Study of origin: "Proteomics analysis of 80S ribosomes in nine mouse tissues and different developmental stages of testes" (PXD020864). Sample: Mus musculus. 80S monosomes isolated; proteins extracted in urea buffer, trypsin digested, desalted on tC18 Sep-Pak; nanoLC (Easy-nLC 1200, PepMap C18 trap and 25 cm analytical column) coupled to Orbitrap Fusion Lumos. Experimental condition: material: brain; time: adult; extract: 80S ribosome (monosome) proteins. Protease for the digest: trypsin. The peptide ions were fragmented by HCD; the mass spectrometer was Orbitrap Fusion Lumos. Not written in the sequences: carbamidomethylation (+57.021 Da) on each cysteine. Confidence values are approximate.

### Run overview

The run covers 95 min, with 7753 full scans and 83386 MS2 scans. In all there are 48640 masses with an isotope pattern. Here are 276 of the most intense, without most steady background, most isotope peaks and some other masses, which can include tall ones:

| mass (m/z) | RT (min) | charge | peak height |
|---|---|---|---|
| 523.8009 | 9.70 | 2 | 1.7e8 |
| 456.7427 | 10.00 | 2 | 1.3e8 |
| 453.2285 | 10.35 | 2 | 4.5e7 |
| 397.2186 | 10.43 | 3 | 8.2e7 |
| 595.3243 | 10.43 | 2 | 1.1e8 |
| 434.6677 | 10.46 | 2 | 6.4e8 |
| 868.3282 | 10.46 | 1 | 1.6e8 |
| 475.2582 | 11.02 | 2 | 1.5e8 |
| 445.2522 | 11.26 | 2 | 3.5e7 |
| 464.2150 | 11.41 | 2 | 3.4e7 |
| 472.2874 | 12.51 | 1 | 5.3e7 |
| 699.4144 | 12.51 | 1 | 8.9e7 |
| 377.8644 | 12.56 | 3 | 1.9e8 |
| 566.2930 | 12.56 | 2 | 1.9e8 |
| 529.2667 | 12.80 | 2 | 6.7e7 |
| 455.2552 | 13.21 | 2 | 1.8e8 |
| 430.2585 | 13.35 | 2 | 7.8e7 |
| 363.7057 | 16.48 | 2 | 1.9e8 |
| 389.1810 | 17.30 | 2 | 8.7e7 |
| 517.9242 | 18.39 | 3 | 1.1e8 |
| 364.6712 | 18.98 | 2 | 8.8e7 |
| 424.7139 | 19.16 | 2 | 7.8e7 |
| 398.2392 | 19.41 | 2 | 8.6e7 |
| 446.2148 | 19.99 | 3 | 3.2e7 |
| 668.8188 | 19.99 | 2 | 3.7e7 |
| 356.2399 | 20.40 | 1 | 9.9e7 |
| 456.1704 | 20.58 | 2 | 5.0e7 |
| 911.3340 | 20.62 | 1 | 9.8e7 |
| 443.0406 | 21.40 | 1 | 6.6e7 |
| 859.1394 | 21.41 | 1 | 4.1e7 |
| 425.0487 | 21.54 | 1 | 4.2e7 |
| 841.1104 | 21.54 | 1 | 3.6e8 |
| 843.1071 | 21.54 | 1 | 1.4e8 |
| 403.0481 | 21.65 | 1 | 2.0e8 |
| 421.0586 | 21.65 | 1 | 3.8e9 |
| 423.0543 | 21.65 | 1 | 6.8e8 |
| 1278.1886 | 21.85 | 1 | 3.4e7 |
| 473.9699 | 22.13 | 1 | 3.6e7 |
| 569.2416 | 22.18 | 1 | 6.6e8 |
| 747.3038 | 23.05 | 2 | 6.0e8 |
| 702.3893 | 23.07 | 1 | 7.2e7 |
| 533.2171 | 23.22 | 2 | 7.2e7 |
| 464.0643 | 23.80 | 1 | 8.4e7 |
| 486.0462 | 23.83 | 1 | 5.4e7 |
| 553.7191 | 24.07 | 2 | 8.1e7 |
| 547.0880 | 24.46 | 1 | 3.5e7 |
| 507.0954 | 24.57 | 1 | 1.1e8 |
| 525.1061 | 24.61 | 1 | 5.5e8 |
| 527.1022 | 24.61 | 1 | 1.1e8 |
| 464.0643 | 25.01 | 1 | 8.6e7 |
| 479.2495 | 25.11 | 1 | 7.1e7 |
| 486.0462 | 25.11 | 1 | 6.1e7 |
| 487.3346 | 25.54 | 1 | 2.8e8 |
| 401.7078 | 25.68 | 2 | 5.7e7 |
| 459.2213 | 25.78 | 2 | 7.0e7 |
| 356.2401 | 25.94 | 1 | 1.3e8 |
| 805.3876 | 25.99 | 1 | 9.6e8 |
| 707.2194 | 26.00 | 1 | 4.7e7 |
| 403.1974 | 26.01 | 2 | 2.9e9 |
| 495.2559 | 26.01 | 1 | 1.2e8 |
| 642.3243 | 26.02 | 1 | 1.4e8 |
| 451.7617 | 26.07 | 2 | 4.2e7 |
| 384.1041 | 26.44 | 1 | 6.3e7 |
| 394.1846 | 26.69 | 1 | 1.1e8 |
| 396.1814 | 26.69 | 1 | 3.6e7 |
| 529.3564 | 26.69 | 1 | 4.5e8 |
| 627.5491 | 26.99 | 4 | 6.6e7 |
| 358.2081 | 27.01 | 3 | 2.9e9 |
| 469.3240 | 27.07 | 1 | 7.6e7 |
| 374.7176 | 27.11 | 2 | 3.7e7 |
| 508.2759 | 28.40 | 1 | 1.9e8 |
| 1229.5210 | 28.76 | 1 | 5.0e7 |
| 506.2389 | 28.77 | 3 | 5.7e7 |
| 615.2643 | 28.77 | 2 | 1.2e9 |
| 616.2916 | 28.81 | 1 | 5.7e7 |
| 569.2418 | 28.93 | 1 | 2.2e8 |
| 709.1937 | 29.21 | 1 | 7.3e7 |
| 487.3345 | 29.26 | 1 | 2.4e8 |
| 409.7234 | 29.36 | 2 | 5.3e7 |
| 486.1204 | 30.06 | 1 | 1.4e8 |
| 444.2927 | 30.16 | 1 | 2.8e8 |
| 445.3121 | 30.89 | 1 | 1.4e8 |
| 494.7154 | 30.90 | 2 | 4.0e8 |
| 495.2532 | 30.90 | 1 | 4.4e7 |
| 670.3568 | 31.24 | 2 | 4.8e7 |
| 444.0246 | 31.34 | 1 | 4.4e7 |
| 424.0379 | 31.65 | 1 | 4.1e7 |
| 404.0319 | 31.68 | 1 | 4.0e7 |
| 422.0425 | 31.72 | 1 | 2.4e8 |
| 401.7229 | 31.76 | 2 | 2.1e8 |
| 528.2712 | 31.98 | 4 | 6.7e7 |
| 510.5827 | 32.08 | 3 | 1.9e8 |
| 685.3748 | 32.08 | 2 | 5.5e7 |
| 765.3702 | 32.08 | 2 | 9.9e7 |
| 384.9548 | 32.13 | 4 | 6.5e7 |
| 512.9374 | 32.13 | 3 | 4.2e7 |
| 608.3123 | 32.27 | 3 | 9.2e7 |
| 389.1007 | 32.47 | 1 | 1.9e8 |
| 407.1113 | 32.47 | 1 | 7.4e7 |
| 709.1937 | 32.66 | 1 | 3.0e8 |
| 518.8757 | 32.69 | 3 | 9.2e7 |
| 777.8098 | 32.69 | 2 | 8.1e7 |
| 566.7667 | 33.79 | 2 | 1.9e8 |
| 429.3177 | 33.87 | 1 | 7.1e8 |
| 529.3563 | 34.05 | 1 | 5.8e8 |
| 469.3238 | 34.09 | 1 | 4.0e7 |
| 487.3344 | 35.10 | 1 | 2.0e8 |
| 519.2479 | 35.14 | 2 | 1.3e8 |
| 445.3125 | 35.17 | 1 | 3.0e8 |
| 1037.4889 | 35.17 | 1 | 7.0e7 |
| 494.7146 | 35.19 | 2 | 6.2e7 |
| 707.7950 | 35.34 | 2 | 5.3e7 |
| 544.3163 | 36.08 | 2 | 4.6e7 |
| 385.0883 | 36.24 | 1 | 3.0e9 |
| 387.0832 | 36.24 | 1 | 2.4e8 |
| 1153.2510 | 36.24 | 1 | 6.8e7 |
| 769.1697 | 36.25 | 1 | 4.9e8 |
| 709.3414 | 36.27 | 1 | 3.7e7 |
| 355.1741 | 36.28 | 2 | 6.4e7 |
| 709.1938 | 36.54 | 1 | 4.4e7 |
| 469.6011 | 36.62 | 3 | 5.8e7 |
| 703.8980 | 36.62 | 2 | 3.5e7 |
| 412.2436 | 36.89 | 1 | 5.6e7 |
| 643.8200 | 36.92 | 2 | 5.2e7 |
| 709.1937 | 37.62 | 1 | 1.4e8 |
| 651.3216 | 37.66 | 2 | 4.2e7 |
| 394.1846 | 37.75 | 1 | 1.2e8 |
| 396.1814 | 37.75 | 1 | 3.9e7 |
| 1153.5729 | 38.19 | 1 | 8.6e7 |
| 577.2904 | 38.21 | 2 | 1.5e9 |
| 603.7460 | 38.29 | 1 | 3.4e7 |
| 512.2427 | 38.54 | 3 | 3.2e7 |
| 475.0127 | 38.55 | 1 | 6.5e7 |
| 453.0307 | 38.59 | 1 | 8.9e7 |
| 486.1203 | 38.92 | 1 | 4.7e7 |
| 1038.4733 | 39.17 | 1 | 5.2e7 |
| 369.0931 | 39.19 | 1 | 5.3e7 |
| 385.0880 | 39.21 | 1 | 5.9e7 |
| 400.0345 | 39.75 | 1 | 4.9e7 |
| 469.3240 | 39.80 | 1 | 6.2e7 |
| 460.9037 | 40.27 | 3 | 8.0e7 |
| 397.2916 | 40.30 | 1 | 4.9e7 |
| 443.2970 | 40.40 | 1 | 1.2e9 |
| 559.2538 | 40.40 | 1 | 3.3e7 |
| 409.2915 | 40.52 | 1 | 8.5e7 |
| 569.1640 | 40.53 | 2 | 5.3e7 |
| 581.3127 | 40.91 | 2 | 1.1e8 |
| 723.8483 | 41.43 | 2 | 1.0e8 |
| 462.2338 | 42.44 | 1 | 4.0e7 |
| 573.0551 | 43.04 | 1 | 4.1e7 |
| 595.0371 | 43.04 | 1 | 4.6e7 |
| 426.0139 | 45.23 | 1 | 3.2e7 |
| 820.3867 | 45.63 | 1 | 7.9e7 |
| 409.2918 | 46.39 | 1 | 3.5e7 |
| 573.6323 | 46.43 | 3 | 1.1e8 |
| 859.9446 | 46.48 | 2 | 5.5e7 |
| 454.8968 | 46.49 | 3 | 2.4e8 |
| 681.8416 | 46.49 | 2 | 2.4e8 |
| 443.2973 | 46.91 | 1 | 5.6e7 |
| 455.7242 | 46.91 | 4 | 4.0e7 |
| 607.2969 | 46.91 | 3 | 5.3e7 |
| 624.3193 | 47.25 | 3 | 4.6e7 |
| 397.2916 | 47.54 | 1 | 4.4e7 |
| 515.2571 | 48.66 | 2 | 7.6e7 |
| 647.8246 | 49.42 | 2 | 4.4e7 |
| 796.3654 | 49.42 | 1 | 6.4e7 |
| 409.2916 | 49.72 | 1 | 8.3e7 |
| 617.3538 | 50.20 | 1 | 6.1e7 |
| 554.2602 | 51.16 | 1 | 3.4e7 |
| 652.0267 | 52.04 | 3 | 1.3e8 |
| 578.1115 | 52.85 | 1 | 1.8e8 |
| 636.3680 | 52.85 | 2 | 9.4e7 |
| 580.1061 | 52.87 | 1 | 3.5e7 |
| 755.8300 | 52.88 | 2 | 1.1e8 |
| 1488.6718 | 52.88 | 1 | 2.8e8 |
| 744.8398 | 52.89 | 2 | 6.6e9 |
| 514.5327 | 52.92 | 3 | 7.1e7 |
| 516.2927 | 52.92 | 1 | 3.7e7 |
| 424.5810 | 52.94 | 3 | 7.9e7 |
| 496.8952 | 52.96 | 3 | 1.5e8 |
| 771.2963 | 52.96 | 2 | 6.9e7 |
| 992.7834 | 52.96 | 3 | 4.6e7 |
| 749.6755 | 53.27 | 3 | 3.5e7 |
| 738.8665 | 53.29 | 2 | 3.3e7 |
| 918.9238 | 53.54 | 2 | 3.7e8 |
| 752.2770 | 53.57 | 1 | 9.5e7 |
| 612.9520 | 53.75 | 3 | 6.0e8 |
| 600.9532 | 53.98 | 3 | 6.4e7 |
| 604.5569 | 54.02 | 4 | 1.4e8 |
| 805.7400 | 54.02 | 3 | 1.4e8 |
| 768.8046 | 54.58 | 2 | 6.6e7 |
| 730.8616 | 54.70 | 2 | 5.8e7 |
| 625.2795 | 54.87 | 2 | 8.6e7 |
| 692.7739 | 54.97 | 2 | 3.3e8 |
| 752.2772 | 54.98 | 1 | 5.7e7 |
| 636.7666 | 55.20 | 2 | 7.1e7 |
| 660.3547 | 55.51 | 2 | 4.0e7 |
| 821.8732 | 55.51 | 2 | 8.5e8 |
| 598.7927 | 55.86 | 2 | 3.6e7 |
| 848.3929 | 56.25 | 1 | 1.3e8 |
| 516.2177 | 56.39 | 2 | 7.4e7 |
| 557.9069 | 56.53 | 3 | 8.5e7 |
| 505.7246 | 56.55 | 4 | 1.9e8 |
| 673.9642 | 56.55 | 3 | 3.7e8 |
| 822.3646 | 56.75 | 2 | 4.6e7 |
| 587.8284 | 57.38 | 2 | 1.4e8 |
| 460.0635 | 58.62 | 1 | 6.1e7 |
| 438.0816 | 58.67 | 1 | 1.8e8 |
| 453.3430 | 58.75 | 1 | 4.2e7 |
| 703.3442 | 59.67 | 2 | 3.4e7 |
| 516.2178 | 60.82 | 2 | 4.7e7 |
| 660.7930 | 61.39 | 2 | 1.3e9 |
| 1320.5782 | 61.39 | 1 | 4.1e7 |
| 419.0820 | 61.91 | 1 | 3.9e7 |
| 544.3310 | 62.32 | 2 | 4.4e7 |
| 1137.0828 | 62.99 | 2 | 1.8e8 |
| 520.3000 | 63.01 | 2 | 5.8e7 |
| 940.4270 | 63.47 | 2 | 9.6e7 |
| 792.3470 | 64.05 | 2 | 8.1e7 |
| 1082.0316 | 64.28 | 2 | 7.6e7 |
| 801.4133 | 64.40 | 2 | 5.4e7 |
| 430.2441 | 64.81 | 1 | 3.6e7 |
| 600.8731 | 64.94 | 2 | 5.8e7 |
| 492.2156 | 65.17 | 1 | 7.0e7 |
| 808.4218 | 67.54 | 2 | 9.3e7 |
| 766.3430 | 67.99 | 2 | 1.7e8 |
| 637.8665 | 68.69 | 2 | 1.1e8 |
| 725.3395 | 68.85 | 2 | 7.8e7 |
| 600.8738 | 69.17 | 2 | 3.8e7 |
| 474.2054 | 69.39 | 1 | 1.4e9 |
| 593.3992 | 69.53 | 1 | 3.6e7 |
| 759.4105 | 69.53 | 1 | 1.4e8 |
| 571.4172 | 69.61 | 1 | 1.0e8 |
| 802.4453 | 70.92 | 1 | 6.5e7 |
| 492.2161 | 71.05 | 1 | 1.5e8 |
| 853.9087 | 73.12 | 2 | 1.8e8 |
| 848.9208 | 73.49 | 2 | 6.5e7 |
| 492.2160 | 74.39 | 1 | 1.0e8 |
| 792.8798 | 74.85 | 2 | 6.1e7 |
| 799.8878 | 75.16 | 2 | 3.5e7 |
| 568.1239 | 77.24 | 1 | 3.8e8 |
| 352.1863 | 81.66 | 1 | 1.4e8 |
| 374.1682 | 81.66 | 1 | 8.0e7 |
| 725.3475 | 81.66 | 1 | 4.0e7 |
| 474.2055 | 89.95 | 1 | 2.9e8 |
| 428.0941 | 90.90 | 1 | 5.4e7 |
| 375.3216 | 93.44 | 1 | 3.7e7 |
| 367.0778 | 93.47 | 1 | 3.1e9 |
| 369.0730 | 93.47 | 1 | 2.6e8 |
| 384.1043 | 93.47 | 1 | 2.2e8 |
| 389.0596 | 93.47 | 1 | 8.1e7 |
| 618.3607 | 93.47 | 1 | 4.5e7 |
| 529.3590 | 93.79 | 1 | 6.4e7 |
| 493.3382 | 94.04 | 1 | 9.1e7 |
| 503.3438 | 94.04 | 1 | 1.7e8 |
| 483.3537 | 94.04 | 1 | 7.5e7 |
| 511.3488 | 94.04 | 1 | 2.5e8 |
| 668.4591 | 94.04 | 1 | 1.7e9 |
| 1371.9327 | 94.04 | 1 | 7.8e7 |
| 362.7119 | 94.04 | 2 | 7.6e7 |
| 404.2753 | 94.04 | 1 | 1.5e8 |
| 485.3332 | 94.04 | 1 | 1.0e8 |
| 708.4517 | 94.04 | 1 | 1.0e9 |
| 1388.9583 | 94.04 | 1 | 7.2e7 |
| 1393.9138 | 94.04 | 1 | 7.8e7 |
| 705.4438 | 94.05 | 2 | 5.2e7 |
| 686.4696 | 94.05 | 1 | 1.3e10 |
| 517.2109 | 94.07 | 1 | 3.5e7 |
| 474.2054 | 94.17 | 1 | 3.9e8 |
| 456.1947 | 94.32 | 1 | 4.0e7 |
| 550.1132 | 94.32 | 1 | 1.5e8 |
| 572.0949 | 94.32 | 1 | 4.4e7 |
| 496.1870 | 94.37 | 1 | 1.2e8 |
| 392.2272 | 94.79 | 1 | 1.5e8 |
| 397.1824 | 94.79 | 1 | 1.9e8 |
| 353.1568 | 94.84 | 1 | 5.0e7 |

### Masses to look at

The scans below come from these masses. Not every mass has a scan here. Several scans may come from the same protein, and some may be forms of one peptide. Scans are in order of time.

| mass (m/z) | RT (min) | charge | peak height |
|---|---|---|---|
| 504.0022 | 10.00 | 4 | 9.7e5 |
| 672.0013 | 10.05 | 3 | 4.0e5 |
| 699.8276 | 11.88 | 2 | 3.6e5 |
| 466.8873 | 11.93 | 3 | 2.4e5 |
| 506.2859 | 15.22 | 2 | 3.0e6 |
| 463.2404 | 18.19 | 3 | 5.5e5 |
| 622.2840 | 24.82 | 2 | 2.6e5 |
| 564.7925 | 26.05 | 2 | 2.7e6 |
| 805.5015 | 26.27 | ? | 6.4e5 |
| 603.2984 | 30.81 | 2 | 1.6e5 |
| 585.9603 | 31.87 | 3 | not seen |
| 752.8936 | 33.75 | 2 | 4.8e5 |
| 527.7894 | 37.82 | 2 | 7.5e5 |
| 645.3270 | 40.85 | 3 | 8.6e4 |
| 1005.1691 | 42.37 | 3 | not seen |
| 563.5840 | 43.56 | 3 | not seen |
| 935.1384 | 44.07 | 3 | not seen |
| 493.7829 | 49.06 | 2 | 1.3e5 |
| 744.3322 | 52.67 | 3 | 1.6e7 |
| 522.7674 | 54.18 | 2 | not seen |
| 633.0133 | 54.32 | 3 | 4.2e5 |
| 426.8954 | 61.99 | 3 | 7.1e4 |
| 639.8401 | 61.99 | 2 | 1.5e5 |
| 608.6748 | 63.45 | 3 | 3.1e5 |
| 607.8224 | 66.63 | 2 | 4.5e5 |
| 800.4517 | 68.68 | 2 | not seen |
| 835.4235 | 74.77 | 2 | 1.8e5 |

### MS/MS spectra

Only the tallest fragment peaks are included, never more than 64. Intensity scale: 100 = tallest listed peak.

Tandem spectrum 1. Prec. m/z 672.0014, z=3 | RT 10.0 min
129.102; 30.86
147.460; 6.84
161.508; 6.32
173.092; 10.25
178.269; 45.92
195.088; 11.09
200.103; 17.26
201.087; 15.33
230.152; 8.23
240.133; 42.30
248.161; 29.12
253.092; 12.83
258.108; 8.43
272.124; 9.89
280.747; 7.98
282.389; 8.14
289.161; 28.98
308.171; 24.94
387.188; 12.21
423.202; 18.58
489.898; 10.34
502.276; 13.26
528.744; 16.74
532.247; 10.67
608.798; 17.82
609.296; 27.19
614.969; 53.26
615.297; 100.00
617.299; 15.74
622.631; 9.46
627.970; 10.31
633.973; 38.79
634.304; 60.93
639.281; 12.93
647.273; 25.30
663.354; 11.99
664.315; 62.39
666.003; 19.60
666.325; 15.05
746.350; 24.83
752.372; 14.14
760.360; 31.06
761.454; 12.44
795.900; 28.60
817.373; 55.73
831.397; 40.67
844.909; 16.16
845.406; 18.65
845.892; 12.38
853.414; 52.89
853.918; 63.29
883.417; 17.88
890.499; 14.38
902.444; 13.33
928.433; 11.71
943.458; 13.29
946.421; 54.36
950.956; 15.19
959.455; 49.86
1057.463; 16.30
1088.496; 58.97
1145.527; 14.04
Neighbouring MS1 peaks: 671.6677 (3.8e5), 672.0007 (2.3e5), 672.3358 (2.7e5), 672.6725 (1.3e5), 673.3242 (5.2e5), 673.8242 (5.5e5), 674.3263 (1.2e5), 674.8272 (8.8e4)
Shortlist:
* IGHDSELENQEKKQETK as its M+1 isotope (0.90)
Interpreted peaks:
248.161	y2
761.454	y6
890.499	y7
795.900	y13^2+
853.414	y14^2+
614.969	y15^3+
633.973	y16^3+
308.171	b3
423.202	b4
639.281	b6
752.372	b7
883.417	b15^2+
129.102	y1-H2O
230.152	y2-H2O
844.909	y14-NH3^2+
746.350	b13-NH3^2+
666.003	precursor-NH3^3+
634.304	y16^3+ 13C
845.406	y14-NH3^2+ 13C
853.918	y14^2+ 13C

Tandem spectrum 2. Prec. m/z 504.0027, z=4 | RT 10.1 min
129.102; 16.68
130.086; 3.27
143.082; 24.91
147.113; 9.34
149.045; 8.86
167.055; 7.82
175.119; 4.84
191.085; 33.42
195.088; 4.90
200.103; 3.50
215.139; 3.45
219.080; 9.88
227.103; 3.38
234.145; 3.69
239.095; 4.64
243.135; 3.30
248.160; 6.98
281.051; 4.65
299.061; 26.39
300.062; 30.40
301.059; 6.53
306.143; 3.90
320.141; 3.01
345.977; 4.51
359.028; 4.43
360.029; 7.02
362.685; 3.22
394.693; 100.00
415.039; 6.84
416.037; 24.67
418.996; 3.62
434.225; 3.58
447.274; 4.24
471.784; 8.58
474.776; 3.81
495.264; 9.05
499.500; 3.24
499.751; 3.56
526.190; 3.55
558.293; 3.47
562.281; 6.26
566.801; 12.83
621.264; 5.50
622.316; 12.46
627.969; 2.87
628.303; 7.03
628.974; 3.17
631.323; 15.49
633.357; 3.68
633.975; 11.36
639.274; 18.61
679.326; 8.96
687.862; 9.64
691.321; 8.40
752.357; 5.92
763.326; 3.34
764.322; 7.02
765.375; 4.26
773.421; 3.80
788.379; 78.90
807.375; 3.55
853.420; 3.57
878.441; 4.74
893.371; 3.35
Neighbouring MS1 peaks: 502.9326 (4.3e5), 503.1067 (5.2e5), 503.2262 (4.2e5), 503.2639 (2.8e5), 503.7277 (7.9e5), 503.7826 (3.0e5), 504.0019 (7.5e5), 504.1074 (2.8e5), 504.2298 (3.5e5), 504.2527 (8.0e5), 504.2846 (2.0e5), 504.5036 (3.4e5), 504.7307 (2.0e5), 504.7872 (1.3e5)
Shortlist:
* IGHDSELENQEKKQETK (0.99)
Interpreted peaks:
147.113	y1
248.160	y2
633.357	y5
566.801	y9^2+
631.323	y10^2+
687.862	y11^2+
853.420	y14^2+
633.975	y16^3+
639.274	b6
320.141	b6^2+
752.357	b7
129.102	y1-H2O
130.086	y1-NH3
558.293	y9-NH3^2+
622.316	y10-H2O^2+
621.264	b6-H2O
499.500	precursor-H2O^4+
499.751	precursor-NH3^4+

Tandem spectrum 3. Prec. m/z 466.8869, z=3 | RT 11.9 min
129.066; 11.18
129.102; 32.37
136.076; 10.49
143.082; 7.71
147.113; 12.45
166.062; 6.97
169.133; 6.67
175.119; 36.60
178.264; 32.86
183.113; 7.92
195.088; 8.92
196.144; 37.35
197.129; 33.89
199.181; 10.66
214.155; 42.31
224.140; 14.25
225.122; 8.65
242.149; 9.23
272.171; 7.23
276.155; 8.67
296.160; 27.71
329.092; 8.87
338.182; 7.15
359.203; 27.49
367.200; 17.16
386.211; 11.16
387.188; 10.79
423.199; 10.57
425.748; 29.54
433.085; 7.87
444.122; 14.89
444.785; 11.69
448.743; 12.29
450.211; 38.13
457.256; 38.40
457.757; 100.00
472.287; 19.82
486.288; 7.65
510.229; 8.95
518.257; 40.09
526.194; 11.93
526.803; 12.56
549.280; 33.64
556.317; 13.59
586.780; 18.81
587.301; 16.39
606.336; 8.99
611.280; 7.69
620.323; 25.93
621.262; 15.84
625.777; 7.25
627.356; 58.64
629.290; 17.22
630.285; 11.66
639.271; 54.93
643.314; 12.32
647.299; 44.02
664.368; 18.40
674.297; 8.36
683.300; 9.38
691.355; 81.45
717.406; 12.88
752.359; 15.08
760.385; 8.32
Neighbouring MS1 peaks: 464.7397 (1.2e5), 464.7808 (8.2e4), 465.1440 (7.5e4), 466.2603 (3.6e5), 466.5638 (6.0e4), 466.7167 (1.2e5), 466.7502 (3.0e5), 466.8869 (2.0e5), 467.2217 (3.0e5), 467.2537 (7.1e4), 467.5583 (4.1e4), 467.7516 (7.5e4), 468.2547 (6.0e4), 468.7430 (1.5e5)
Relative to scan 2, the neutral mass is about 614.34 Da lighter. The peaks in common include scan 2's b6, b7 and y1.
Shortlist:
* IGHDSELENQEK (0.99)
Interpreted peaks:
147.113	y1
276.155	y2
518.257	y4
647.299	y5
760.385	y6
423.199	b4
510.229	b5
639.271	b6
752.359	b7
129.102	y1-H2O
387.188	y3-NH3
629.290	y5-H2O
621.262	b6-H2O
611.280	a6

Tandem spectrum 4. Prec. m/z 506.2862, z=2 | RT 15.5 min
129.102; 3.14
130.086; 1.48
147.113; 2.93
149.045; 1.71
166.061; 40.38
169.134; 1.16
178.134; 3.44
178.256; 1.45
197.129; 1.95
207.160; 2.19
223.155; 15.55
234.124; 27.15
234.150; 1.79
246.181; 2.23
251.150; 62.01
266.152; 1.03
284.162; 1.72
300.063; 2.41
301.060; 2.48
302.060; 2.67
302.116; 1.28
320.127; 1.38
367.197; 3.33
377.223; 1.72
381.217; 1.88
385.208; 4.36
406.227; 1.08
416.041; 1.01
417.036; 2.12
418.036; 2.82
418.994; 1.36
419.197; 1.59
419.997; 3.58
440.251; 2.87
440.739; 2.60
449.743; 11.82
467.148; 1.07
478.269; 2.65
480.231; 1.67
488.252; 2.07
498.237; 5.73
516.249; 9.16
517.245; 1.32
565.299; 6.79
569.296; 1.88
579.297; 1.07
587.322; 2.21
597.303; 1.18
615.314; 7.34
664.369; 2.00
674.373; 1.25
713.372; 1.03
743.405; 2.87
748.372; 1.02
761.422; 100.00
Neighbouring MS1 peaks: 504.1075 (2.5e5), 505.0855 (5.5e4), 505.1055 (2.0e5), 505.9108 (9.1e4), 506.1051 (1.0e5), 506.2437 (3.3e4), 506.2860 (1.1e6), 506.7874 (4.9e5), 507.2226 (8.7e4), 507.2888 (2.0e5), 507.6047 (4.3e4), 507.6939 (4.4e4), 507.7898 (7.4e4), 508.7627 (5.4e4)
Shortlist:
* IHPVSTMVK (0.99)
Interpreted peaks:
147.113	y1
246.181	y2
377.223	y3
478.269	y4
565.299	y5
664.369	y6
761.422	y7
381.217	y7^2+
449.743	y8^2+
251.150	b2
129.102	y1-H2O
130.086	y1-NH3
743.405	y7-H2O
440.739	y8-H2O^2+
223.155	a2
169.134	PV-CO internal
197.129	PV internal
266.152	PVS-H2O internal
284.162	PVS internal
302.116	STM-H2O internal
320.127	STM internal
385.208	PVST internal
419.197	VSTM internal
516.249	PVSTM internal
615.314	PVSTMV internal

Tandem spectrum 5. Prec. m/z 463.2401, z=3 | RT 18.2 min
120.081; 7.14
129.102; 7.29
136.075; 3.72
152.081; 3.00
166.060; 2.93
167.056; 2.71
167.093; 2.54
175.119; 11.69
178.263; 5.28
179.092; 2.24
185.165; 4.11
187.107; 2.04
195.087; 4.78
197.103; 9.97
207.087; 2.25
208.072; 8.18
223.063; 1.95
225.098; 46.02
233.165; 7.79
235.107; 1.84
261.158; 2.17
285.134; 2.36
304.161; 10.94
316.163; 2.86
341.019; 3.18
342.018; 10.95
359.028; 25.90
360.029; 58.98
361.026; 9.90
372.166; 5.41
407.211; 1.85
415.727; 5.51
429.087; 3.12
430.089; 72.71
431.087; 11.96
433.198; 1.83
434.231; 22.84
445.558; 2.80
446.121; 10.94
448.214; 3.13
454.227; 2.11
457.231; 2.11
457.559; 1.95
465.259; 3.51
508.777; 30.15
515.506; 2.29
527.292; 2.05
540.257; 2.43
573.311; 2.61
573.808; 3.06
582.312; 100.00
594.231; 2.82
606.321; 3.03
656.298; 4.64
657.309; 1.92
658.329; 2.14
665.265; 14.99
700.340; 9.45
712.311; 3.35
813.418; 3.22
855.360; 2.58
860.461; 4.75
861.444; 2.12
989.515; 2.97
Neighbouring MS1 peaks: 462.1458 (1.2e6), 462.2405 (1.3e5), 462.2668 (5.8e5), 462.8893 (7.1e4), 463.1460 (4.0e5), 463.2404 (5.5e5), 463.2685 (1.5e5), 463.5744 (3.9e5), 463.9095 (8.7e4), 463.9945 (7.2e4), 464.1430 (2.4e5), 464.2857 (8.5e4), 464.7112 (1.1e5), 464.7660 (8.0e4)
Shortlist:
* SHFSVIGAREER (0.99)
Interpreted peaks:
175.119	y1
304.161	y2
415.727	y7^2+
465.259	y8^2+
508.777	y9^2+
582.312	y10^2+
434.231	y11^3+
225.098	b2
372.166	b3
700.340	y6-NH3
813.418	y7-NH3
407.211	y7-NH3^2+
573.311	y10-H2O^2+
207.087	b2-H2O
540.257	b5-H2O
197.103	a2
187.107	SV internal
235.107	FS internal
285.134	HF internal
120.081	F immonium
573.808	y10-H2O^2+ 13C

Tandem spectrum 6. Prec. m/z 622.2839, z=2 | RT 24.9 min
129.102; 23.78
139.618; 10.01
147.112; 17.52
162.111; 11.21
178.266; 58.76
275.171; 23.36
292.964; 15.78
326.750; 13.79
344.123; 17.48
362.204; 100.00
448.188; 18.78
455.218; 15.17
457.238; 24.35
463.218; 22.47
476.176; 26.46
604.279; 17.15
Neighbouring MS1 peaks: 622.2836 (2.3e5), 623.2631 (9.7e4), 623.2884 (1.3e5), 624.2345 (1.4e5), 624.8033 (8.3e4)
Shortlist: no peptide assigned

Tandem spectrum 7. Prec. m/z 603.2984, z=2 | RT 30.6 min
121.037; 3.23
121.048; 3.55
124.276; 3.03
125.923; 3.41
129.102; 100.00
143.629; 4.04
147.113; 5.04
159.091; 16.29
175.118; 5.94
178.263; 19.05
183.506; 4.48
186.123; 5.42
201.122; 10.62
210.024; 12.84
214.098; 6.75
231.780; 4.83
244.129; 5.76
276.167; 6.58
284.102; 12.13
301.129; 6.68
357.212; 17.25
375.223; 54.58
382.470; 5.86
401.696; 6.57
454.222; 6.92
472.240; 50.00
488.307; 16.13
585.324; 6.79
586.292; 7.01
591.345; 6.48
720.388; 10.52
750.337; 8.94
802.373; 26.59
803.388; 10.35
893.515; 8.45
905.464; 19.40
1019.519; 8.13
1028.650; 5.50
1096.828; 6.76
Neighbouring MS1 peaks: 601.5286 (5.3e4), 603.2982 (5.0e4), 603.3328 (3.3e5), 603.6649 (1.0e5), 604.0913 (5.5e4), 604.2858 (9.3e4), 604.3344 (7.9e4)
Shortlist:
* WNGQETTLTR (0.99)
Interpreted peaks:
175.118	y1
276.167	y2
591.345	y5
720.388	y6
905.464	y8
1019.519	y9
301.129	b2
284.102	b2-NH3
159.091	W immonium

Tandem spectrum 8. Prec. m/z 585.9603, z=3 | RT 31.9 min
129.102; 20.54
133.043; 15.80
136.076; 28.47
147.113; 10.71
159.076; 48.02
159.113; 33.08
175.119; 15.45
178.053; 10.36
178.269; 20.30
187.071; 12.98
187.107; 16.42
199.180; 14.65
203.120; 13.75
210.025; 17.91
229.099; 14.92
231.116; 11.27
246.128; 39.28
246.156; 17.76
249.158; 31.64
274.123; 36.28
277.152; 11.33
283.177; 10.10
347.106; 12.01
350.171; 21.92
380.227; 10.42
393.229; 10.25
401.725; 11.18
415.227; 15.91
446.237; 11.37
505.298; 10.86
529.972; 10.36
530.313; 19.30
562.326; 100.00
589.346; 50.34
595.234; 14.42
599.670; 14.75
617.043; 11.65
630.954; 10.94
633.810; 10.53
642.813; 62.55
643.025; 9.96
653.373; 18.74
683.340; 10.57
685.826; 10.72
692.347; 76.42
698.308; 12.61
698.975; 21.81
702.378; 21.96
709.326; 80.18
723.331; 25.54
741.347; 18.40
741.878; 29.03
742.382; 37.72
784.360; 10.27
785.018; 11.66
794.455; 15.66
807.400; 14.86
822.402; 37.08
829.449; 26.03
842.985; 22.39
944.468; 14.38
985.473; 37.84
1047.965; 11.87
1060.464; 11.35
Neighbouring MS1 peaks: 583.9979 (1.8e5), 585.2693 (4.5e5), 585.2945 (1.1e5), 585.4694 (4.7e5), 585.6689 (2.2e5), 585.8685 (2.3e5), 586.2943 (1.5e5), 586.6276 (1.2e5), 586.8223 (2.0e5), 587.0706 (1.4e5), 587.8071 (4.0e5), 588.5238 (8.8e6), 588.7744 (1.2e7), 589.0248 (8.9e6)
Shortlist:
* AAMVVSEEDHLKAEAR (0.90)
Interpreted peaks:
175.119	y1
246.156	y2
446.237	y4
642.813	y11^2+
692.347	y12^2+
741.878	y13^2+
807.400	y14^2+
274.123	b3
633.810	y11-H2O^2+
683.340	y12-H2O^2+
246.128	a3
742.382	y13^2+ 13C

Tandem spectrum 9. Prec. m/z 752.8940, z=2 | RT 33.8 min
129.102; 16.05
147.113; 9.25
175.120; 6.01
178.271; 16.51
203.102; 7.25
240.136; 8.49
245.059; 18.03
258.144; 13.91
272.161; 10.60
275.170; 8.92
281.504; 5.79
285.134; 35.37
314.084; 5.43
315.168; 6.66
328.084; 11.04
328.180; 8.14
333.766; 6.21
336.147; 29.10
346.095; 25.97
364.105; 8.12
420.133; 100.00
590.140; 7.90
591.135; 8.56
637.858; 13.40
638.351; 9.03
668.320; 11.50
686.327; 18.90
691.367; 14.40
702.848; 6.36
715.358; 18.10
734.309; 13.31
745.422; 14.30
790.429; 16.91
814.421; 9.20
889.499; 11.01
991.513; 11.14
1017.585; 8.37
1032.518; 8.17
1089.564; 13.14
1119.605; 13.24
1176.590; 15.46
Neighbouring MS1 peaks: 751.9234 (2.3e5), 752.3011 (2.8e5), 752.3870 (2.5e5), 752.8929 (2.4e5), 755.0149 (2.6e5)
Shortlist:
* KGEITGEVRM[Oxidation]PSGK (0.45)
* KGELTGEVRM[Oxidation]PSGK (0.45)
The sequence fits with Ile and with Leu.
Interpreted peaks for the first candidate:
147.113	y1
691.367	y6
790.429	y7
315.168	b3
715.358	b7
814.421	b8
129.102	y1-H2O

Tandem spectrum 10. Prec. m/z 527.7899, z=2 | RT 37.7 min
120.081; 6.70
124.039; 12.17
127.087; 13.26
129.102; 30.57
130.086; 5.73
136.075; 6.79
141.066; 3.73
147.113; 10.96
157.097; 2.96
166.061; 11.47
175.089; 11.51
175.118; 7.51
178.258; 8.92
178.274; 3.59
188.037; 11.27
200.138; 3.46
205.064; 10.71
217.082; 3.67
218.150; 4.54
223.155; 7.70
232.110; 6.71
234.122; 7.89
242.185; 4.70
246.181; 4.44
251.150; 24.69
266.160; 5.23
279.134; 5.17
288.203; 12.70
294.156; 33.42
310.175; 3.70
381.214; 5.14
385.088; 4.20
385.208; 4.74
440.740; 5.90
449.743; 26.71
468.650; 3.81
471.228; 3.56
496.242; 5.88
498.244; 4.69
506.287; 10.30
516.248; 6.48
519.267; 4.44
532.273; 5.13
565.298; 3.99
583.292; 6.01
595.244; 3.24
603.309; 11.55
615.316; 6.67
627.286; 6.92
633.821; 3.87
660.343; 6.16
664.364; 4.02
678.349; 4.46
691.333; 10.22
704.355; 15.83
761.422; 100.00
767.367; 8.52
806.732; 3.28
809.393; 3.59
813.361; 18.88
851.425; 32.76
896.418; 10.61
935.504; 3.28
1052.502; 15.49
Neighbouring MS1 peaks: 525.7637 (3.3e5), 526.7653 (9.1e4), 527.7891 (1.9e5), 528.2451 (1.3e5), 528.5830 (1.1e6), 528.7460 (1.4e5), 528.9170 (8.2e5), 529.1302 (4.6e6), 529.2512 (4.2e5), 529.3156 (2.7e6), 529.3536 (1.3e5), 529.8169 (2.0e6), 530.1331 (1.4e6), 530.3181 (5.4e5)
Relative to scan 4, this peptide measures about 43.01 Da heavier. Shared peaks include scan 4's y1, y2, y5, y6, y7, y7^2+ and y8^2+. Shifted by that mass: scan 4's b2 to 294.156.
Shortlist:
* [Carbamyl]-IHPVSTMVK (0.85)
* anything else (0.15)
Interpreted peaks:
147.113	y1
246.181	y2
565.298	y5
664.364	y6
761.422	y7
381.214	y7^2+
449.743	y8^2+
157.097	b1
294.156	b2
678.349	b6
809.393	b7
130.086	y1-NH3
440.740	y8-H2O^2+
660.343	b6-H2O
129.102	a1
266.160	a2
519.267	precursor-NH3^2+
385.208	PVST internal
516.248	PVSTM internal
615.316	PVSTMV internal

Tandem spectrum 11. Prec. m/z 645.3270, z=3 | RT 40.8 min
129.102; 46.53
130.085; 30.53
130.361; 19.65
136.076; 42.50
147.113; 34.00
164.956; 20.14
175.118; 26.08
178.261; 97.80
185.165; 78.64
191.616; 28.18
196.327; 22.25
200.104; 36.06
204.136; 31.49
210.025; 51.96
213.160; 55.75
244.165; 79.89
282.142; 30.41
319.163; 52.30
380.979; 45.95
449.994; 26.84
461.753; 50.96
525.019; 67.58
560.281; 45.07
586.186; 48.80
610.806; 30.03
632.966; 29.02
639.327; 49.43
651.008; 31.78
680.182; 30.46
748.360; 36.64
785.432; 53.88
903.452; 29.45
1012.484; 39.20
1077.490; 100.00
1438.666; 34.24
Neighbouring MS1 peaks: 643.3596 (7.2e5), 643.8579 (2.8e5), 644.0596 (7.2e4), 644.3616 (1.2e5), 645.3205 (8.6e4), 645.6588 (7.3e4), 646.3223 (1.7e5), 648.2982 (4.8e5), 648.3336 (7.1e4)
Shortlist:
* KGQICVVHYTGMLQN[Deamidated]GK (0.90)
Interpreted peaks:
147.113	y1
204.136	y2
319.163	y3
748.360	y7
1012.484	y9
903.452	y16^2+
785.432	b7
461.753	b8^2+
129.102	y1-H2O
130.085	y1-NH3
639.327	precursor-H2O^3+
136.076	Y immonium

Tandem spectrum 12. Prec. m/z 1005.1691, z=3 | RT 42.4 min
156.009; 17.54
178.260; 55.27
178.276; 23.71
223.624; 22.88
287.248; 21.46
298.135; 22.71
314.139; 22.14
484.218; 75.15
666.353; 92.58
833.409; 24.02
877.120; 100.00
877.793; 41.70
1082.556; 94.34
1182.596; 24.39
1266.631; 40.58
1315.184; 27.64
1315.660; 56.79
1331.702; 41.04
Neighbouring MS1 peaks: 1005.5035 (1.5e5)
Shortlist:
* APESPPAAEPAPAVGPAGDPCPPRQPQPVR (0.60)
* anything else (0.40)
Interpreted peaks:
1331.702	y11
666.353	y11^2+
1082.556	y21^2+
1182.596	y23^2+
1266.631	y25^2+
1315.184	y26^2+
298.135	b3

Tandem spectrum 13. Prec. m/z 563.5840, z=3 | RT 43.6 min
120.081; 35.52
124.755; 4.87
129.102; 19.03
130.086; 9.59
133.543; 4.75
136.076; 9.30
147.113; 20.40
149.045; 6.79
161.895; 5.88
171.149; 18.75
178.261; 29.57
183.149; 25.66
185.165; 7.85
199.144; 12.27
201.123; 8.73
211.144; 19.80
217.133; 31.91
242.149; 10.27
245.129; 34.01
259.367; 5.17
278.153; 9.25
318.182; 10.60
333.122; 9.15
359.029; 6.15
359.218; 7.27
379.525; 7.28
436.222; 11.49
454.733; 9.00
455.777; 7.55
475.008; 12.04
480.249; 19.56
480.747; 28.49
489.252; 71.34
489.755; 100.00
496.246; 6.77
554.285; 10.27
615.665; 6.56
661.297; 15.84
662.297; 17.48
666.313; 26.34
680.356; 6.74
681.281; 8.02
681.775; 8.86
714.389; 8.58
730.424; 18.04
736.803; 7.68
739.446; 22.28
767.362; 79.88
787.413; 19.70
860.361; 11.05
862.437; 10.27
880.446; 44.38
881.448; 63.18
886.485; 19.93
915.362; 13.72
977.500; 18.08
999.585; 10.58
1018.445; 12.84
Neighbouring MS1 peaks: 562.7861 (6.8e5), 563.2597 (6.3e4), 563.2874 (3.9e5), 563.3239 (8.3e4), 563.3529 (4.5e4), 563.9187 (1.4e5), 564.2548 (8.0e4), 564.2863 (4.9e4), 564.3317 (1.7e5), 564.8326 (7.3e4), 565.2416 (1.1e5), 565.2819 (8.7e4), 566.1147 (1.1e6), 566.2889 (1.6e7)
Shortlist:
* VVEPDMSAGFCPDHK (0.90)
Interpreted peaks:
147.113	y1
496.246	y4
860.361	y7
1018.445	y9
681.281	y12^2+
199.144	b2
129.102	y1-H2O
130.086	y1-NH3
736.803	y13-H2O^2+
171.149	a2
120.081	F immonium

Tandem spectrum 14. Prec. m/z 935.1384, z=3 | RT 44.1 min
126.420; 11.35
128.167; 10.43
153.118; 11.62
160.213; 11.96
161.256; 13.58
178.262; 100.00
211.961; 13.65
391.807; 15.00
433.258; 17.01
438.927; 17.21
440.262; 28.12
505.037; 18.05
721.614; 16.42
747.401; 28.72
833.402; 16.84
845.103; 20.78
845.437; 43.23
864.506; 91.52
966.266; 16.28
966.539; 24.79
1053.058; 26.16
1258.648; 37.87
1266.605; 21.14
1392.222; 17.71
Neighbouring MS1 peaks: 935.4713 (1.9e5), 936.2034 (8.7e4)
Shortlist:
* SNSPWQANRPTAPGTSWTPQAKPAPR (0.60)
* anything else (0.40)
Interpreted peaks:
440.262	y4
864.506	y8
747.401	y14^2+
1266.605	b24^2+

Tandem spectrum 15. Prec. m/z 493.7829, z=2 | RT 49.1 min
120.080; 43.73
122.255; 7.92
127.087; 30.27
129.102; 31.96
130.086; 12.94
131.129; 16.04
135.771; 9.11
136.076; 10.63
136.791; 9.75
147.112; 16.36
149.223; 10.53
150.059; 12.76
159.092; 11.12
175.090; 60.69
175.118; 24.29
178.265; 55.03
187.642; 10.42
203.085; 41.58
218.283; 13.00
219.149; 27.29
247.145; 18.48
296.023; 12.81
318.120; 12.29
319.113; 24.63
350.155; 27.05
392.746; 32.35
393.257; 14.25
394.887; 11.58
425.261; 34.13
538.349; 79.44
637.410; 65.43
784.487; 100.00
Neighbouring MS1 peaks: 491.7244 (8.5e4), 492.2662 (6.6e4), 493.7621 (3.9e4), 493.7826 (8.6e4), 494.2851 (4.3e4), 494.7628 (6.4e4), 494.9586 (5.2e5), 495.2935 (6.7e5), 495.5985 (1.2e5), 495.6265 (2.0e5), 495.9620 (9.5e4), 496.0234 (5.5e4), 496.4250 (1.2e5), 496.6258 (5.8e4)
Shortlist:
* AMFVLLHR (0.99)
Interpreted peaks:
175.118	y1
425.261	y3
538.349	y4
637.410	y5
784.487	y6
392.746	y6^2+
203.085	b2
350.155	b3
175.090	a2
219.149	FV-CO internal
247.145	FV internal
120.080	F immonium

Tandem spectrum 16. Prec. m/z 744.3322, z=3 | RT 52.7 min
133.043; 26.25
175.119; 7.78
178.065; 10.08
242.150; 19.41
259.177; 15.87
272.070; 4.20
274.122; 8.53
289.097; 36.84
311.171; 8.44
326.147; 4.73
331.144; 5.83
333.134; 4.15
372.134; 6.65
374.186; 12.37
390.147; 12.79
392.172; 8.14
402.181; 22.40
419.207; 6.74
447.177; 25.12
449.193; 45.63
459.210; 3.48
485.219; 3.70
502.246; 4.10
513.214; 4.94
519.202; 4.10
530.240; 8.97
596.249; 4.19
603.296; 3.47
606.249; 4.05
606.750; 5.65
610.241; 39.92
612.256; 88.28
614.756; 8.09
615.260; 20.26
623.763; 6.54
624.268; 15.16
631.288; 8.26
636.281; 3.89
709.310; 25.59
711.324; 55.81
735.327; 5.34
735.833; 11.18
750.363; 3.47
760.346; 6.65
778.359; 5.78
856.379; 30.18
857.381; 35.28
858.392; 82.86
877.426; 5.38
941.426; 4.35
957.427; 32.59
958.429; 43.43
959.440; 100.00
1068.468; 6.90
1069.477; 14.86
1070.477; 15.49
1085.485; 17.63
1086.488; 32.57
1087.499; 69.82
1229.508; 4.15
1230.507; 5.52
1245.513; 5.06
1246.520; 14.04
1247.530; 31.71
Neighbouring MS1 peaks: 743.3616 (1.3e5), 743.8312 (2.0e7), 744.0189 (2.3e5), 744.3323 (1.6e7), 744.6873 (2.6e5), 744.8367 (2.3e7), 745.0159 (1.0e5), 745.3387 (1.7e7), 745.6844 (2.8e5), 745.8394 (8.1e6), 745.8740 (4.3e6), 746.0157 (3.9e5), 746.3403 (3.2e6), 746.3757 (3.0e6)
Shortlist: unassigned

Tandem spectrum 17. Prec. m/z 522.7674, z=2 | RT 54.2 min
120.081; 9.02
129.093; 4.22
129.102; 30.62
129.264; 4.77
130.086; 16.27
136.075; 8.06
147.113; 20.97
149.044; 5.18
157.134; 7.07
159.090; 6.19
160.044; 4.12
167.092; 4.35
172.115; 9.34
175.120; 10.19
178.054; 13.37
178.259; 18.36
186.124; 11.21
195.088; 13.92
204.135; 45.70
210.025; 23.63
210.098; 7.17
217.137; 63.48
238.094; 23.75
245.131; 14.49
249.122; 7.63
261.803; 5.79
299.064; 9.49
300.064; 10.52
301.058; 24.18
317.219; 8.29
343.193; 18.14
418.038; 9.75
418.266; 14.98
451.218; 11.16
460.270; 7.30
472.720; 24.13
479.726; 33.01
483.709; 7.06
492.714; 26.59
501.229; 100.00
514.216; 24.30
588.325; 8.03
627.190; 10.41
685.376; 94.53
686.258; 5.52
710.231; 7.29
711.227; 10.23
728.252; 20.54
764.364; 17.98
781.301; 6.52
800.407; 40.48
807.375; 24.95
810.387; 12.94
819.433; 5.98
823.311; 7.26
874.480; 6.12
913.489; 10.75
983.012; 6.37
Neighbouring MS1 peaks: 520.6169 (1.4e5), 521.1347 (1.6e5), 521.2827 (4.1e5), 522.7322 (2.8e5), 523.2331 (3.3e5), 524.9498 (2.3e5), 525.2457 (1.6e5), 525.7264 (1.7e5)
Shortlist:
* MLDPQVWR (0.99)
Interpreted peaks:
175.120	y1
460.270	y3
588.325	y4
685.376	y5
343.193	y5^2+
800.407	y6
913.489	y7
245.131	b2
217.137	a2
159.090	W immonium

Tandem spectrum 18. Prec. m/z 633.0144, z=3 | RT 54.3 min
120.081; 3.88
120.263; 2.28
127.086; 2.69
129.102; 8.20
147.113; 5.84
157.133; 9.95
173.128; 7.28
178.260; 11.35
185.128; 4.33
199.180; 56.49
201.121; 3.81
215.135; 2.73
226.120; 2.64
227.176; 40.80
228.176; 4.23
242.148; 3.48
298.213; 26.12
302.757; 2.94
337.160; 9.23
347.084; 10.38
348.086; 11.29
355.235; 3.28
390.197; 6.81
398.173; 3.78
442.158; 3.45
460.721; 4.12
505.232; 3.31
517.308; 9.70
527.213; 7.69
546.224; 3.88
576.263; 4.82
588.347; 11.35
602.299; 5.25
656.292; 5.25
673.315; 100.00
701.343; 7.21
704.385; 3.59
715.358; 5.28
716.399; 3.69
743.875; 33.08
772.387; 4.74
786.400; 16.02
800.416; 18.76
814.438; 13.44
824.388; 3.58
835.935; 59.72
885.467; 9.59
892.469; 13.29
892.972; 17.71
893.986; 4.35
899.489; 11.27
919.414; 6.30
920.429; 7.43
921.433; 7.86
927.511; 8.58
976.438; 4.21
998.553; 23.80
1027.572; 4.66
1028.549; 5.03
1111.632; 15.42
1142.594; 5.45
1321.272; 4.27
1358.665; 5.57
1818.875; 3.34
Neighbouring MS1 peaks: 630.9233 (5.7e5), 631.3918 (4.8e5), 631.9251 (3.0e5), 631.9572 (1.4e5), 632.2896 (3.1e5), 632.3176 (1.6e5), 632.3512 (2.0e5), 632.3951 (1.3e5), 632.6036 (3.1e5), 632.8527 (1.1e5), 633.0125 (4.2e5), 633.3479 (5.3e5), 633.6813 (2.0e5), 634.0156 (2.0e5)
Shortlist:
* ILAIGASEDKLIPADNEK (0.99)
Interpreted peaks:
147.113	y1
390.197	y3
505.232	y4
576.263	y5
673.315	y6
337.160	y6^2+
786.400	y7
899.489	y8
1027.572	y9
1142.594	y10
1358.665	y12
715.358	y13^2+
743.875	y14^2+
800.416	y15^2+
835.935	y16^2+
892.469	y17^2+
227.176	b2
298.213	b3
998.553	b10
1111.632	b11
129.102	y1-H2O
656.292	y6-NH3
199.180	a2
157.133	LA-CO internal
185.128	LA internal
242.148	AIG internal
355.235	LAIG internal
527.213	PADNE internal
892.972	y17^2+ 13C

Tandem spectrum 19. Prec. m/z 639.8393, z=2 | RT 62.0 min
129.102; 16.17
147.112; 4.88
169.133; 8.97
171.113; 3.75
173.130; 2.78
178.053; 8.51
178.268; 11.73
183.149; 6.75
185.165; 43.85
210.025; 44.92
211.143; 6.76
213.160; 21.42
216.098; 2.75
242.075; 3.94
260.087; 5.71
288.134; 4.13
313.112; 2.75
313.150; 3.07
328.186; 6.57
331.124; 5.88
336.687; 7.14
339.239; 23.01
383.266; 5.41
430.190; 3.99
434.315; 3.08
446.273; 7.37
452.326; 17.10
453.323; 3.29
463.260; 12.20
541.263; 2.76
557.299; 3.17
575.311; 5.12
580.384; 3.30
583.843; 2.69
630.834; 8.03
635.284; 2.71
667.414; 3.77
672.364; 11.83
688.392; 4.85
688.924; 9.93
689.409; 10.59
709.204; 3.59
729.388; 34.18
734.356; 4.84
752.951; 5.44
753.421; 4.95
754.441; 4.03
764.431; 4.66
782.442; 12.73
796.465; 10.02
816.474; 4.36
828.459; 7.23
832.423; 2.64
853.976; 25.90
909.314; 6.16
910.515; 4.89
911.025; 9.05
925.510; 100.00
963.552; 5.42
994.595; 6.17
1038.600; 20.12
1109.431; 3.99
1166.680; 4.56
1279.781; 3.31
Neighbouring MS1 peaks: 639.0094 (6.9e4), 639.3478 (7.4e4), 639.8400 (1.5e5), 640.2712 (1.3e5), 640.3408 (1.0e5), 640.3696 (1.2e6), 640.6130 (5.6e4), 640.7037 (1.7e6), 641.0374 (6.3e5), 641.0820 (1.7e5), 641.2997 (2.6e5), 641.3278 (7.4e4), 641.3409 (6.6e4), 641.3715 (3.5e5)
Shortlist:
* EWFKIEDAIK (0.90)
Interpreted peaks:
147.112	y1
575.311	y5
688.392	y6
816.474	y7
963.552	y8
129.102	y1-H2O
557.299	y5-H2O
288.134	a2
630.834	precursor-H2O^2+
Likely also present: VLDSGAPIKIPVGPETLGR/3 at m/z 640.37, with b2 213.160, b3 328.186, y4 446.273, y6 672.364, y7 729.388, y8 828.459, y9 925.510, b10 994.595, y10 1038.600, y12 1279.781

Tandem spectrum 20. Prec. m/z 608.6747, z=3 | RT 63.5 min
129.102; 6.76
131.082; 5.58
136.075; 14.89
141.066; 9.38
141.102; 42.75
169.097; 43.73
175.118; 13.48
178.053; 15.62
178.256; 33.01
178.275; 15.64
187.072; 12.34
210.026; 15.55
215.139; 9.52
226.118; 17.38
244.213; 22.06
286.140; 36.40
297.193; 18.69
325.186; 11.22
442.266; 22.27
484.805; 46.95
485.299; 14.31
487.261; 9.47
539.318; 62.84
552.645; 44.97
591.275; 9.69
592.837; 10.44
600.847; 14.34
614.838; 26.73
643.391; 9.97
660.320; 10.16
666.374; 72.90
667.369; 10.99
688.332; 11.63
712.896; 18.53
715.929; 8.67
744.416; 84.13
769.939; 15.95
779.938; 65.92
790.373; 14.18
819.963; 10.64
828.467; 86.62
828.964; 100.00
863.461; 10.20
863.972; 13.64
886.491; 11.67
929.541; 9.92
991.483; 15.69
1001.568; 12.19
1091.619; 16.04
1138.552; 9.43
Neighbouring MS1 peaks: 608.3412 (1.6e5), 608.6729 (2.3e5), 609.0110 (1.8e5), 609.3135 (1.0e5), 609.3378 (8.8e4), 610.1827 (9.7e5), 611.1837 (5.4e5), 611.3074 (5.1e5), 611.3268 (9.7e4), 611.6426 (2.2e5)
Shortlist:
* PAPAGVFTDIPISNIRR (0.99)
Interpreted peaks:
175.118	y1
484.805	y8^2+
592.837	y10^2+
666.374	y11^2+
744.416	y13^2+
779.938	y14^2+
828.467	y15^2+
552.645	y15^3+
863.972	y16^2+
169.097	b2
819.963	y15-NH3^2+
141.102	a2
226.118	PAG internal
325.186	PAGV internal
828.964	y15^2+ 13C

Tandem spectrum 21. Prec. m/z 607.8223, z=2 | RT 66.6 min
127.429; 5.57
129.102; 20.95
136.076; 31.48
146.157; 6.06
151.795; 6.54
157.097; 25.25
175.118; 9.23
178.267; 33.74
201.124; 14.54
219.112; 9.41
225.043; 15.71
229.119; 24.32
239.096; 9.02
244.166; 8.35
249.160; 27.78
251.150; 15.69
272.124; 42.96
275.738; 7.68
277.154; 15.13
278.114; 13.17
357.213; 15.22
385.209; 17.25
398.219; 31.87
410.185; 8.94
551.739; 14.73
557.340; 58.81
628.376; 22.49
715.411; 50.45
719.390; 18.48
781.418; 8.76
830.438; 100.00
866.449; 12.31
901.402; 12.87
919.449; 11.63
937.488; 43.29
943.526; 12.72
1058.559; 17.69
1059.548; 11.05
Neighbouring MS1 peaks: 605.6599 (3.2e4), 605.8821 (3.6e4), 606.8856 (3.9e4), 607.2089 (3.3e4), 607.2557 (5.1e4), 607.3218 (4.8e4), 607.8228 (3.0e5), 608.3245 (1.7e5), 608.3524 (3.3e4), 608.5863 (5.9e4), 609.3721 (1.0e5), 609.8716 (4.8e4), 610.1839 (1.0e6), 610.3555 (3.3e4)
Shortlist:
* [Carbamyl]-LDIDSAPITAR (0.85)
* anything else (0.15)
Interpreted peaks:
175.118	y1
557.340	y5
628.376	y6
715.411	y7
830.438	y8
943.526	y9
157.097	b1
272.124	b2
385.209	b3
129.102	a1
357.213	a3
201.124	DI-CO internal
229.119	DI internal

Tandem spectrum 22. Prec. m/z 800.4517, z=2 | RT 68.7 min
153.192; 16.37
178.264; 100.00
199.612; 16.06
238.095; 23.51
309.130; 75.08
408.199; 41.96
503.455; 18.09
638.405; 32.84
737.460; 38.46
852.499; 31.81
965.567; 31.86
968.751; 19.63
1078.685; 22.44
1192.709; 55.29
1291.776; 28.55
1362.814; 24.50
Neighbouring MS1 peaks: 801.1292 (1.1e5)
Shortlist:
* [Carbamyl]-GHAVNLLDVPVPVAR (0.90)
Interpreted peaks:
638.405	y6
737.460	y7
852.499	y8
965.567	y9
1192.709	y11
1291.776	y12
1362.814	y13
238.095	b2
309.130	b3
408.199	b4

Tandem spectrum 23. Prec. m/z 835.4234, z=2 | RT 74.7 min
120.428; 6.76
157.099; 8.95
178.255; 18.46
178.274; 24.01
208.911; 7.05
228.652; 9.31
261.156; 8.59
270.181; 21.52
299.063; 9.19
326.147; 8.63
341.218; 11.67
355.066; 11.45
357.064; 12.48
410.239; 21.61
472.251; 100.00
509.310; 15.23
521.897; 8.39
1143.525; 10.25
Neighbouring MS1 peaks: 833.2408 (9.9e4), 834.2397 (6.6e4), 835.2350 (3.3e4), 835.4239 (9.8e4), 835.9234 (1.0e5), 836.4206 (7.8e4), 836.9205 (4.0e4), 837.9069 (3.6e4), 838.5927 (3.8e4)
Shortlist:
* [Carbamyl]-LIASVADDEAAVPNNK (0.40)
* anything else (0.60)
Interpreted peaks:
261.156	y2
472.251	y4
1143.525	y11
157.099	b1
270.181	b2
341.218	b3
410.239	b4-H2O
509.310	b5-H2O
326.147	PNN internal

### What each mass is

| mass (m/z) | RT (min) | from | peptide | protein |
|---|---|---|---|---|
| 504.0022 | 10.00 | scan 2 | IGHDSELENQEKKQETK | Dync1i1 |
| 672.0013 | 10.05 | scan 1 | IGHDSELENQEKKQETK as its M+1 isotope | Dync1i1 |
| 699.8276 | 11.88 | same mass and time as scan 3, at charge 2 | IGHDSELENQEK | Dync1i1 |
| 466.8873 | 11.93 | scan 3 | IGHDSELENQEK | Dync1i1 |
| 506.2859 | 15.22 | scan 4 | IHPVSTMVK | Ldhb |
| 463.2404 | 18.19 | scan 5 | SHFSVIGAREER | Gak |
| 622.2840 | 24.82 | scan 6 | unlabelled | - |
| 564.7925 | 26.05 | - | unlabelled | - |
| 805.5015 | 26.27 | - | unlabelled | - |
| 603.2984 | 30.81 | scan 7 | WNGQETTLTR | Fabp3 |
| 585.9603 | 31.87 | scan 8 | AAMVVSEEDHLKAEAR | Ryr2 |
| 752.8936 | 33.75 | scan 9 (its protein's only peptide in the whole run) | KGEITGEVRM[Oxidation]PSGK (I or L uncertain) | Flna (or a close relative) (rests on one peptide) |
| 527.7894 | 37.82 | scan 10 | [Carbamyl]-IHPVSTMVK | Ldhb |
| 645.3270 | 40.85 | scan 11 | KGQICVVHYTGMLQN[Deamidated]GK | Fkbp1b |
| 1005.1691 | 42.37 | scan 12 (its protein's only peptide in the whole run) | APESPPAAEPAPAVGPAGDPCPPRQPQPVR (uncertain) | Polr2m, if the peptide is right (rests on one peptide) |
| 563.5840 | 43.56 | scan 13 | VVEPDMSAGFCPDHK | Ryr2 |
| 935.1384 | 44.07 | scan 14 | SNSPWQANRPTAPGTSWTPQAKPAPR (uncertain) | Gak, if the peptide is right |
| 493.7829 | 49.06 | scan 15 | AMFVLLHR | Ryr2 |
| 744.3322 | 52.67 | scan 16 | unlabelled | - |
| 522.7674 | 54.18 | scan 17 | MLDPQVWR | Slc6a17 |
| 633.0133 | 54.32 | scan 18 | ILAIGASEDKLIPADNEK | Dlat |
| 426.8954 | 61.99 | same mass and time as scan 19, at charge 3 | EWFKIEDAIK | Small ribosomal subunit protein eS10 (A0A3B2W864) (or a close relative) |
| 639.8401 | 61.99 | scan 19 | EWFKIEDAIK | Small ribosomal subunit protein eS10 (A0A3B2W864) (or a close relative) |
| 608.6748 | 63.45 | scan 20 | PAPAGVFTDIPISNIRR | Dlat |
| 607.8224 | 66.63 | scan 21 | [Carbamyl]-LDIDSAPITAR | Pkm |
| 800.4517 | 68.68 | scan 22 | [Carbamyl]-GHAVNLLDVPVPVAR | Dnm1l |
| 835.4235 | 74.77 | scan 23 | [Carbamyl]-LIASVADDEAAVPNNK (only a guess) | Ldhb, if the peptide is right |

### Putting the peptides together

- Scans 1, 2 and 3: 2 peptides of Cytoplasmic dynein 1 intermediate chain 1 (Dync1i1, O88485). These scans cover residues 176-192 of its 628 residues.
- Scans 8, 13 and 15: 3 peptides of Ryanodine receptor 2 (Ryr2, E9Q401). These scans cover residues 2082-2089, 2450-2464 and 3329-3344 of its 4966 residues.
- Scans 18 and 20: 2 peptides of Dihydrolipoyllysine-residue acetyltransferase component of pyruvate dehydrogenase complex, mitochondrial (Dlat, Q8BMF4). These scans cover residues 409-425 and 582-599 of its 642 residues.